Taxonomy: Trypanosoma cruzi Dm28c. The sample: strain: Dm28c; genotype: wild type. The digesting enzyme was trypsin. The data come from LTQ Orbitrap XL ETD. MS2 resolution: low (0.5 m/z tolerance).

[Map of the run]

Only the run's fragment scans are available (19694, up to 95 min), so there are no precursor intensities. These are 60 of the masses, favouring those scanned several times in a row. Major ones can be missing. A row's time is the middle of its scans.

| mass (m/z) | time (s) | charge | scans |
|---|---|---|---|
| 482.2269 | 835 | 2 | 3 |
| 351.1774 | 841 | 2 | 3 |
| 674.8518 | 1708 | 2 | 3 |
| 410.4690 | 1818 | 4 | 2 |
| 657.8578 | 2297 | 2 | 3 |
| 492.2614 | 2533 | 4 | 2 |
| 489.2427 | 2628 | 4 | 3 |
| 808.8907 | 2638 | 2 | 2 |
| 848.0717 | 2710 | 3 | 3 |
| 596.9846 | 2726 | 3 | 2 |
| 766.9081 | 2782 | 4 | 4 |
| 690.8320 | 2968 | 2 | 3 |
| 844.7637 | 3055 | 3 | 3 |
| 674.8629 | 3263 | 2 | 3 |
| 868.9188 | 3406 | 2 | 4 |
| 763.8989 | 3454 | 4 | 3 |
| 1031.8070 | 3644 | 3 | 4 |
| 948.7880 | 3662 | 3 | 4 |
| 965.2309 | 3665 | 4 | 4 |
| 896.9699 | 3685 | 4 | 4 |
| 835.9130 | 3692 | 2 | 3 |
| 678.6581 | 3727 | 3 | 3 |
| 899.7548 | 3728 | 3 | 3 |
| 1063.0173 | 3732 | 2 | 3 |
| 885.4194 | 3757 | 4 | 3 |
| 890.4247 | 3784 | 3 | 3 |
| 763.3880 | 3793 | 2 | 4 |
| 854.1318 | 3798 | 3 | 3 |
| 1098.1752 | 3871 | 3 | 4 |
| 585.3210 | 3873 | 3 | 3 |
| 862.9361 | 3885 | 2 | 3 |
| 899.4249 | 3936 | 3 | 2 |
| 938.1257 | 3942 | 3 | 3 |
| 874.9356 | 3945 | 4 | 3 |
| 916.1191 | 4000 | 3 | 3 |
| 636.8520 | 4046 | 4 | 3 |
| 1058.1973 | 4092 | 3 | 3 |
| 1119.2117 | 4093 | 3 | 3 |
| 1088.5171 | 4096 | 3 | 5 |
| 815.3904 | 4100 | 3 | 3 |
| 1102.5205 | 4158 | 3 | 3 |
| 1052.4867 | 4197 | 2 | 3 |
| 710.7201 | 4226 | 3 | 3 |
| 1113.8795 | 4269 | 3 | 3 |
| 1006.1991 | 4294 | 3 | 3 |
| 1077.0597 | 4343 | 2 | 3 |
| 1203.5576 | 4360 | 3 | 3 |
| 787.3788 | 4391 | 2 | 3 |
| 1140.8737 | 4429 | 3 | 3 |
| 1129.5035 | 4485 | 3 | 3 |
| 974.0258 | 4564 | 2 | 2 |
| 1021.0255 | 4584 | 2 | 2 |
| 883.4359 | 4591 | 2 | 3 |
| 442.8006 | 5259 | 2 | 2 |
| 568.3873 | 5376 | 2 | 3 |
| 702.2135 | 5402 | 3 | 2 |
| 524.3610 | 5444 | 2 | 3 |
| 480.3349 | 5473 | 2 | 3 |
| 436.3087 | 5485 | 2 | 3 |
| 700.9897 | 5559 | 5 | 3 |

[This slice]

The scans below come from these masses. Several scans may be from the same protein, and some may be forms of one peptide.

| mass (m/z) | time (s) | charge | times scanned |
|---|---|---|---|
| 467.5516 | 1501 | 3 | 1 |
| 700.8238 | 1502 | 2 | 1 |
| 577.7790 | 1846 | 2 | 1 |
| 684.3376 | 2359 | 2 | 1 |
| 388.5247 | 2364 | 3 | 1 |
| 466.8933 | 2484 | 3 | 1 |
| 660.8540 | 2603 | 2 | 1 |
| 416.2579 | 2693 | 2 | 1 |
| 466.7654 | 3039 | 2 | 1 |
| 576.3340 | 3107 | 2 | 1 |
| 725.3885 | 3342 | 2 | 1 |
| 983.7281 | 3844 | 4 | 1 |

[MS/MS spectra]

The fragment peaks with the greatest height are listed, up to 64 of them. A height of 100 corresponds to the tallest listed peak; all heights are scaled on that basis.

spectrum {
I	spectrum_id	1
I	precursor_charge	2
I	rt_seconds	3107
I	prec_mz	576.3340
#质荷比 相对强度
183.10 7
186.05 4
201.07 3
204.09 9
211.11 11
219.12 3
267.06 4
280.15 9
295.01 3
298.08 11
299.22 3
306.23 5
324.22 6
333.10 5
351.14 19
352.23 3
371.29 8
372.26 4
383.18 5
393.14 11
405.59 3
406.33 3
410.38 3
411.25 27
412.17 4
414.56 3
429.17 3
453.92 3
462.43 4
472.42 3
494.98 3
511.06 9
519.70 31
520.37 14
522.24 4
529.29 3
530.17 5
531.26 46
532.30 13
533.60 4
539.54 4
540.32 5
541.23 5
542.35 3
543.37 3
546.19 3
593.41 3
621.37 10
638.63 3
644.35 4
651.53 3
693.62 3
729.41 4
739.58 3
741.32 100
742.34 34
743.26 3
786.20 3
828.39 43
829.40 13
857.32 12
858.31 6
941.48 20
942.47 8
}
Peptide: LPLSPIPVC[+57.0215]R
Estimated confidence: 0.99
Fragment assignments: 183.10 is a2, 211.11 is b2, 306.23 is b3-H2O, 324.22 is b3, 383.18 is a4, 393.14 is b4-H2O, 411.25 is b4, 412.17 is b4 M+1, 519.70 is y9(2+), 531.26 is y4, 532.30 is y4 M+1, 593.41 is a6, 621.37 is b6, 644.35 is y5, 741.32 is y6, 742.34 is y6 M+1, 828.39 is y7, 829.40 is y7 M+1, 941.48 is y8, 942.47 is y8 M+1

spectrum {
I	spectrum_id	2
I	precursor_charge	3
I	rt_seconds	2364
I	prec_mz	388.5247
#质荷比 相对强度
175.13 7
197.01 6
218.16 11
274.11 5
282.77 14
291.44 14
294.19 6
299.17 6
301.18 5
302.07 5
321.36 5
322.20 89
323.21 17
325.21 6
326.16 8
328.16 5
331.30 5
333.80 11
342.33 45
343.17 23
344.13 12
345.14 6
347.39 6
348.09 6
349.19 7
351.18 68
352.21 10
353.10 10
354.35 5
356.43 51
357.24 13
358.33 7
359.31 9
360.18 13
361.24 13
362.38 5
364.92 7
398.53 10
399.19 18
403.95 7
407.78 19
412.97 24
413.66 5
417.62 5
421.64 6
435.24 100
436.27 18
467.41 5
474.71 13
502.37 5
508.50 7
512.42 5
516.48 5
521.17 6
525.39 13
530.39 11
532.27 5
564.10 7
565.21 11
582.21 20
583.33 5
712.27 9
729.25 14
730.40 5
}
Peptide: NTHNDFIFR
Estimated confidence: 0.99
Fragment assignments: 175.13 is y1, 218.16 is y3(2+), 282.77 is b5-H2O(2+) or y4-H2O(2+), 322.20 is y2, 325.21 is a3, 349.19 is y5(2+), 353.10 is b3, 421.64 is b7(2+), 435.24 is y3, 436.27 is y3 M+1, 474.71 is y7(2+), 525.39 is y8(2+), 565.21 is b5-NH3 or y4-NH3, 582.21 is b5, 583.33 is b5 M+1, 712.27 is b6-NH3, 729.25 is b6, 730.40 is b6 M+1

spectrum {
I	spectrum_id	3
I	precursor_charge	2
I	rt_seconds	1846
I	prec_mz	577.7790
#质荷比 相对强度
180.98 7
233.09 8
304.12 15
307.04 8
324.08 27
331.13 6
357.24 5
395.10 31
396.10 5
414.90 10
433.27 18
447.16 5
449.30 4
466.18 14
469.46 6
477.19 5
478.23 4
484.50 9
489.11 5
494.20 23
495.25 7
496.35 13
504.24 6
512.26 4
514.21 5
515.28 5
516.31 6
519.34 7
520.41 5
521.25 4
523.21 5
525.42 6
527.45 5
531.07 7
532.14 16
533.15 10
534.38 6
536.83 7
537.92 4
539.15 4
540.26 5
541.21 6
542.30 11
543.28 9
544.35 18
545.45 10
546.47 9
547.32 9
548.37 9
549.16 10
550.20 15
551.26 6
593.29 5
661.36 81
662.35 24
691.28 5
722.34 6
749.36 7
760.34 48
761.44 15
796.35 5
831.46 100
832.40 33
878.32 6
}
Peptide: YC[+57.0215]AVVESAQK
Estimated confidence: 0.99
Fragment assignments: 324.08 is b2, 331.13 is y6(2+), 395.10 is b3, 396.10 is b3 M+1, 433.27 is y4, 466.18 is a4, 494.20 is b4, 495.25 is b4 M+1, 496.35 is y9(2+), 544.35 is y5-H2O, 593.29 is b5, 661.36 is y6, 662.35 is y6 M+1, 722.34 is b6, 760.34 is y7, 761.44 is y7 M+1, 831.46 is y8, 832.40 is y8 M+1

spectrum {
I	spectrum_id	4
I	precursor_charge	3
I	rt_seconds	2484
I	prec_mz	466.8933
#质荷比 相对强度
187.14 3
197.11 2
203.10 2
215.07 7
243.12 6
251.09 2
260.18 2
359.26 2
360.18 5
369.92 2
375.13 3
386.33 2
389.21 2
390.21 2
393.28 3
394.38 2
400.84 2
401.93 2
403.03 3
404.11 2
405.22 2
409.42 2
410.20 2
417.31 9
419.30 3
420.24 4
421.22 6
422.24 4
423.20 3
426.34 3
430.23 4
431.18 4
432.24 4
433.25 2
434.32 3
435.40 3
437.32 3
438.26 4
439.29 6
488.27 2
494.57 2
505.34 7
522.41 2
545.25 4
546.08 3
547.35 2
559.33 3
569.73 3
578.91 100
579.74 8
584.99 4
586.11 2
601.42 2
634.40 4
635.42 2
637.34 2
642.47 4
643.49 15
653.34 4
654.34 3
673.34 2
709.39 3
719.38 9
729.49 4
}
Peptide: LEFSRDEEAFR
Estimated confidence: 0.99
Fragment assignments: 243.12 is b2, 393.28 is y3, 578.91 is y9(2+), 643.49 is y10(2+)

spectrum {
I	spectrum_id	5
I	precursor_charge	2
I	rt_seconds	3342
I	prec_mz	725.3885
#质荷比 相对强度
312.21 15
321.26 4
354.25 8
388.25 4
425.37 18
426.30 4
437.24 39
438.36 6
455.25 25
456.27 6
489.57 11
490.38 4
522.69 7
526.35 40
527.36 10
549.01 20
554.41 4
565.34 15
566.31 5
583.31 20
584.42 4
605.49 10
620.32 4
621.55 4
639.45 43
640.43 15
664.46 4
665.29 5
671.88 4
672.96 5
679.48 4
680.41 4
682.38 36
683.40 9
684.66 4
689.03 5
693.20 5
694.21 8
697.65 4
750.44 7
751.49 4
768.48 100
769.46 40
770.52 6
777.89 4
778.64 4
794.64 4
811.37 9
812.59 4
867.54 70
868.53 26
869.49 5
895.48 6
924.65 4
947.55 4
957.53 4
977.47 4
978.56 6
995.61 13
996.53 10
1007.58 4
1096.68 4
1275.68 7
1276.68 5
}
Peptide: [-17.0265]-QELTQVELTLHR
Estimated confidence: 0.99
Fragment assignments: 312.21 is y2, 354.25 is b3, 425.37 is y3, 426.30 is y3 M+1, 437.24 is b4-H2O, 455.25 is b4, 456.27 is b4 M+1, 489.57 is y8-H2O(2+), 526.35 is y4, 527.36 is y4 M+1, 549.01 is y9(2+), 565.34 is b5-H2O, 583.31 is b5, 584.42 is b5 M+1, 605.49 is y10(2+), 639.45 is y5, 640.43 is y5 M+1, 664.46 is b6-H2O, 665.29 is b6-NH3, 682.38 is b6, 683.40 is b6 M+1, 750.44 is y6-H2O, 768.48 is y6, 769.46 is y6 M+1, 811.37 is b7, 867.54 is y7, 868.53 is y7 M+1, 924.65 is b8, 978.56 is y8-NH3, 995.61 is y8, 996.53 is y8 M+1, 1007.58 is b9-H2O, 1096.68 is y9, 1275.68 is b11, 1276.68 is b11 M+1

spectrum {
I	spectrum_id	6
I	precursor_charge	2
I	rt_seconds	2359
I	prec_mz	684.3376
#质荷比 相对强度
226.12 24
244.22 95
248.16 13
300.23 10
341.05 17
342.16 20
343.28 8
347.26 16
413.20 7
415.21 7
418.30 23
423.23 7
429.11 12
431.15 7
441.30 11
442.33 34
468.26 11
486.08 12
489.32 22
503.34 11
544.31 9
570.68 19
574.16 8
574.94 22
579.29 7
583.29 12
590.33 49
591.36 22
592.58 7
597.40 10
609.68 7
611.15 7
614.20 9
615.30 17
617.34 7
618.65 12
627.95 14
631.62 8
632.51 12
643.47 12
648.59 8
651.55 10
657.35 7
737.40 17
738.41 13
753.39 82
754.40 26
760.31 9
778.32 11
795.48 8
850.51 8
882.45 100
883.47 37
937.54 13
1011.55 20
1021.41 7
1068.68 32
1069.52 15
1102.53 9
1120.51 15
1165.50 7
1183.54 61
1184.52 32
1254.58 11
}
Peptide: LADGEEYTAAVTK
Estimated confidence: 0.99
Fragment assignments: 248.16 is y2, 300.23 is b3, 347.26 is y3, 418.30 is y4, 468.26 is b5-H2O, 489.32 is y5, 590.33 is y6, 591.36 is y6 M+1, 615.30 is b6, 627.95 is y12(2+), 753.39 is y7, 754.40 is y7 M+1, 760.31 is b7-H2O, 778.32 is b7, 882.45 is y8, 883.47 is y8 M+1, 1011.55 is y9, 1021.41 is b10, 1068.68 is y10, 1069.52 is y10 M+1, 1102.53 is b11-H2O, 1120.51 is b11, 1165.50 is y11-H2O, 1183.54 is y11, 1184.52 is y11 M+1, 1254.58 is y12

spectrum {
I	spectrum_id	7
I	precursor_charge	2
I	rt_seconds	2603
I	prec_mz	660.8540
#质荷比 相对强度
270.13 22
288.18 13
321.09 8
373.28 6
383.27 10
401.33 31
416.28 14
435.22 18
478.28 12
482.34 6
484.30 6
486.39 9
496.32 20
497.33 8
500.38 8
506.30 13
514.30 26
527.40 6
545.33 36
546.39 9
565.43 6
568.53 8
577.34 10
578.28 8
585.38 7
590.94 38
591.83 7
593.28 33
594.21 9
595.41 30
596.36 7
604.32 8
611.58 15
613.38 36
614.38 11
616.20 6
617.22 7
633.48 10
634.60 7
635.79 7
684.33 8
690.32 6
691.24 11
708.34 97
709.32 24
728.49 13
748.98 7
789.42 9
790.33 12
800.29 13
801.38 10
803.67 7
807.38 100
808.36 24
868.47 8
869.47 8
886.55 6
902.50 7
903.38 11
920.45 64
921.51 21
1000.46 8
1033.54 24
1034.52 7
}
Peptide: SSIILVDSANSSK
Estimated confidence: 0.99
Fragment assignments: 270.13 is b3-H2O, 288.18 is b3, 321.09 is y3, 373.28 is a4, 383.27 is b4-H2O, 401.33 is b4, 435.22 is y4, 486.39 is a5, 496.32 is b5-H2O, 497.33 is b5-H2O M+1, 506.30 is y5, 514.30 is b5, 585.38 is a6, 593.28 is y6, 594.21 is y6 M+1, 595.41 is b6-H2O, 596.36 is b6-H2O M+1, 613.38 is b6, 614.38 is b6 M+1, 690.32 is y7-H2O, 691.24 is y7-NH3, 708.34 is y7, 709.32 is y7 M+1, 728.49 is b7, 789.42 is y8-H2O, 790.33 is y8-NH3, 807.38 is y8, 808.36 is y8 M+1, 868.47 is b9-H2O, 886.55 is b9, 902.50 is y9-H2O, 920.45 is y9, 921.51 is y9 M+1, 1000.46 is b10, 1033.54 is y10, 1034.52 is y10 M+1

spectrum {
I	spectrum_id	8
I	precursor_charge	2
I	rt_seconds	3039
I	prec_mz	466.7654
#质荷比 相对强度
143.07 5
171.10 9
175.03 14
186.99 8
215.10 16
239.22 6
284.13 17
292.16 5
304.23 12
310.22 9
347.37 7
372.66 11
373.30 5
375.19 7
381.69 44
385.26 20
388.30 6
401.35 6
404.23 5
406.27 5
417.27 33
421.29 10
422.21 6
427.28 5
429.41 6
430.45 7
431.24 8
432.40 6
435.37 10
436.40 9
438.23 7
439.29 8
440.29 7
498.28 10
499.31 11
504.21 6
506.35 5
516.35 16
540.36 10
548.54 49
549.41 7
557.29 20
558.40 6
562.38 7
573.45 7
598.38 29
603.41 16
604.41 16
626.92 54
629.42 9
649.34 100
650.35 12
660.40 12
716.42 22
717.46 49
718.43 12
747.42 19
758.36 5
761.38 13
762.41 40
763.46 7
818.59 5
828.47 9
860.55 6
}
Peptide: GLITMIER
Estimated confidence: 0.99
Fragment assignments: 143.07 is a2, 171.10 is b2, 175.03 is y1, 284.13 is b3, 304.23 is y2, 381.69 is y6(2+), 385.26 is b4, 417.27 is y3, 438.23 is y7(2+), 498.28 is b5-H2O, 516.35 is b5, 548.54 is y4, 549.41 is y4 M+1, 629.42 is b6, 649.34 is y5, 650.35 is y5 M+1, 758.36 is b7, 762.41 is y6, 763.46 is y6 M+1

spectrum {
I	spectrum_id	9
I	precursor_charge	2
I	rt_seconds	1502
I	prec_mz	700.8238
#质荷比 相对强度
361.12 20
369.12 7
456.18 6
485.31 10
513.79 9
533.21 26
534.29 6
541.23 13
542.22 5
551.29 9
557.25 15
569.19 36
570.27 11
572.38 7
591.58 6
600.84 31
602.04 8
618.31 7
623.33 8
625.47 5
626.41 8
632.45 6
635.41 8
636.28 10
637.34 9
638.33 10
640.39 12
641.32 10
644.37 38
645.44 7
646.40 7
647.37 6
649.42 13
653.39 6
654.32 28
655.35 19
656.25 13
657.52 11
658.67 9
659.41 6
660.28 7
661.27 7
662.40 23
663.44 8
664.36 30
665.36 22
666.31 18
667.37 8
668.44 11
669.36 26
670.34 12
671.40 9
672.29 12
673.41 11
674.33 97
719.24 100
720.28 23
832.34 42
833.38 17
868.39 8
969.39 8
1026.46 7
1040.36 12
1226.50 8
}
Peptide: ISSSGHIGEGDADR
Estimated confidence: 0.99
Fragment assignments: 361.12 is y3, 485.31 is y9(2+), 513.79 is y10(2+), 533.21 is y5, 534.29 is y5 M+1, 541.23 is a6, 551.29 is b6-H2O, 557.25 is y11(2+), 569.19 is b6, 570.27 is b6 M+1, 600.84 is y12(2+), 635.41 is y13-H2O(2+), 644.37 is y13(2+), 654.32 is a7, 664.36 is b7-H2O, 719.24 is y7, 720.28 is y7 M+1, 832.34 is y8, 833.38 is y8 M+1, 868.39 is b9, 969.39 is y9, 1026.46 is y10, 1040.36 is b11, 1226.50 is b13

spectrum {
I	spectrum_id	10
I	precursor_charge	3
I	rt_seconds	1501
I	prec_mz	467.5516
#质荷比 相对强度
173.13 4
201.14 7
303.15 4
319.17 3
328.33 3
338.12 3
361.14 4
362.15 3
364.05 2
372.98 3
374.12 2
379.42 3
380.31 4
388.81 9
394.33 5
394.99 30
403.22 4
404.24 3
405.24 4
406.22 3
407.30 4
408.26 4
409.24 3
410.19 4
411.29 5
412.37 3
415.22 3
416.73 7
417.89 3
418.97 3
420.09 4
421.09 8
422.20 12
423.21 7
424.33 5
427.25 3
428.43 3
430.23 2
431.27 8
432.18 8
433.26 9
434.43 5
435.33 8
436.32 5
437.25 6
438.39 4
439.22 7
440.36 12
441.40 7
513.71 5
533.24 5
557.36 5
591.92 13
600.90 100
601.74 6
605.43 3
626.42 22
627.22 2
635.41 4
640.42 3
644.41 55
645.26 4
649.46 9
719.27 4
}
Same neutral mass as scan 9, at another charge and at about the same time. Recurring here: scan 9's y5, y7, y12(2+) and y13(2+).
Peptide: ISSSGHIGEGDADR
Estimated confidence: 0.99
Fragment assignments: 201.14 is b2, 394.99 is y12-H2O(3+), 432.18 is b5, 533.24 is y5, 591.92 is y12-H2O(2+), 600.90 is y12(2+), 644.41 is y13(2+), 719.27 is y7

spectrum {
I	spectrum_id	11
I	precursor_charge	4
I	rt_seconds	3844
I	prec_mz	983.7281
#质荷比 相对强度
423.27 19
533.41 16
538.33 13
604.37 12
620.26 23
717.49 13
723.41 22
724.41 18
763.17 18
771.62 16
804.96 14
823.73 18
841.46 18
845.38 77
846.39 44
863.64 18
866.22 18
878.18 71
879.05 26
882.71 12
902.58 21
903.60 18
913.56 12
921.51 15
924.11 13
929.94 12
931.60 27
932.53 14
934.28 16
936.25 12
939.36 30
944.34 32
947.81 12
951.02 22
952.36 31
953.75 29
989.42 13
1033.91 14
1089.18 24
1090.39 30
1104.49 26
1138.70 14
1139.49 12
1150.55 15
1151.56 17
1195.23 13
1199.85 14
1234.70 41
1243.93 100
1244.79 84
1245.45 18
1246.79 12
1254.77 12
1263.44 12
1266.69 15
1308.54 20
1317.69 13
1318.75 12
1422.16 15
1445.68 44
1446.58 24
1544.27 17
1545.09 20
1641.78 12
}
Peptide: HAPQVALENEDLQPLVDLPVAGDC[+57.0215]LSC[+57.0215]GSPGASLGESK via the M+1 peak
Estimated confidence: 0.90
Fragment assignments: 423.27 is y9(2+), 604.37 is b6, 620.26 is y6, 717.49 is b7, 723.41 is b13(2+), 841.46 is y17(2+), 845.38 is y9, 878.18 is b16(2+), 989.42 is y11, 1089.18 is y22(2+), 1090.39 is b20(2+), 1138.70 is y23(2+), 1195.23 is y24(2+), 1234.70 is y25-H2O(2+), 1243.93 is y25(2+), 1317.69 is b12, 1318.75 is b12 M+1, 1422.16 is y28(2+), 1445.68 is b13, 1446.58 is b13 M+1

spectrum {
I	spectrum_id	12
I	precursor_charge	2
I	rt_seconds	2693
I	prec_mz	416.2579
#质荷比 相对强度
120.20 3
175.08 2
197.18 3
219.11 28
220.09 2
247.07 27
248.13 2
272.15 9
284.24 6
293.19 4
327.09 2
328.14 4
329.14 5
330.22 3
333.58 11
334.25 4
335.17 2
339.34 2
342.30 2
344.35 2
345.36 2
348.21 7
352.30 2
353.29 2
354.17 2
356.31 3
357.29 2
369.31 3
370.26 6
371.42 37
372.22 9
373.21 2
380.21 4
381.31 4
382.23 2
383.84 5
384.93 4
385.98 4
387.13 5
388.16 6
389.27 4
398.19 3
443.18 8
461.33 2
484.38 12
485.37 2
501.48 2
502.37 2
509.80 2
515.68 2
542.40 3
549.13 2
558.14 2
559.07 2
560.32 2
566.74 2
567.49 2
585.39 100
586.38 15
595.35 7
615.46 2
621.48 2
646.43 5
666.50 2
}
Peptide: FVTIVPR
Estimated confidence: 0.99
Fragment assignments: 175.08 is y1, 219.11 is a2, 247.07 is b2, 272.15 is y2, 348.21 is b3, 371.42 is y3, 443.18 is b4-H2O, 461.33 is b4, 484.38 is y4, 485.37 is y4 M+1, 542.40 is b5-H2O, 560.32 is b5, 585.39 is y5, 586.38 is y5 M+1, 666.50 is y6-H2O

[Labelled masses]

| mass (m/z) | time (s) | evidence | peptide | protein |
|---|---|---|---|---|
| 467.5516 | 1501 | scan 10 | ISSSGHIGEGDADR | N-terminal region of Chorein, a TM vesicle-mediated sorter family protein (A0A2V2XI44) |
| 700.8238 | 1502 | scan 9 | ISSSGHIGEGDADR | N-terminal region of Chorein, a TM vesicle-mediated sorter family protein (A0A2V2XI44) |
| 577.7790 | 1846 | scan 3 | YC[+57.0215]AVVESAQK | N-terminal region of Chorein, a TM vesicle-mediated sorter family protein (A0A2V2XI44) |
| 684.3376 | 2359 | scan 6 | LADGEEYTAAVTK | N-terminal region of Chorein, a TM vesicle-mediated sorter family protein (A0A2V2XI44) |
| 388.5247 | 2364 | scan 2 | NTHNDFIFR | N-terminal region of Chorein, a TM vesicle-mediated sorter family protein (A0A2V2XI44) |
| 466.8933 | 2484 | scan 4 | LEFSRDEEAFR | N-terminal region of Chorein, a TM vesicle-mediated sorter family protein (A0A2V2XI44) |
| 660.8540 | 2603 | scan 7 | SSIILVDSANSSK | N-terminal region of Chorein, a TM vesicle-mediated sorter family protein (A0A2V2XI44) |
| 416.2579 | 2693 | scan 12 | FVTIVPR | N-terminal region of Chorein, a TM vesicle-mediated sorter family protein (A0A2V2XI44) |
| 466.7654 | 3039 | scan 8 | GLITMIER | N-terminal region of Chorein, a TM vesicle-mediated sorter family protein (A0A2V2XI44) |
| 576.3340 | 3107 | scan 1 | LPLSPIPVC[+57.0215]R | N-terminal region of Chorein, a TM vesicle-mediated sorter family protein (A0A2V2XI44) |
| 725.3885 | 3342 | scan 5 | [-17.0265]-QELTQVELTLHR | N-terminal region of Chorein, a TM vesicle-mediated sorter family protein (A0A2V2XI44) |
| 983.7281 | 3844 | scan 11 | HAPQVALENEDLQPLVDLPVAGDC[+57.0215]LSC[+57.0215]GSPGASLGESK via the M+1 peak | N-terminal region of Chorein, a TM vesicle-mediated sorter family protein (A0A2V2XI44) |

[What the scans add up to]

- Scans 1, 2, 3, 4, 5, 6, 7, 8, 9, 10, 11 and 12: 11 peptides of N-terminal region of Chorein, a TM vesicle-mediated sorter family protein (C3747_6g529, A0A2V2XI44). These scans cover residues 2433-2446, 2509-2533, 2876-2885, 3179-3216, 3470-3480, 3543-3555, 3581-3589, 3637-3646, 3797-3804 and 3832-3838 of its 4888 residues.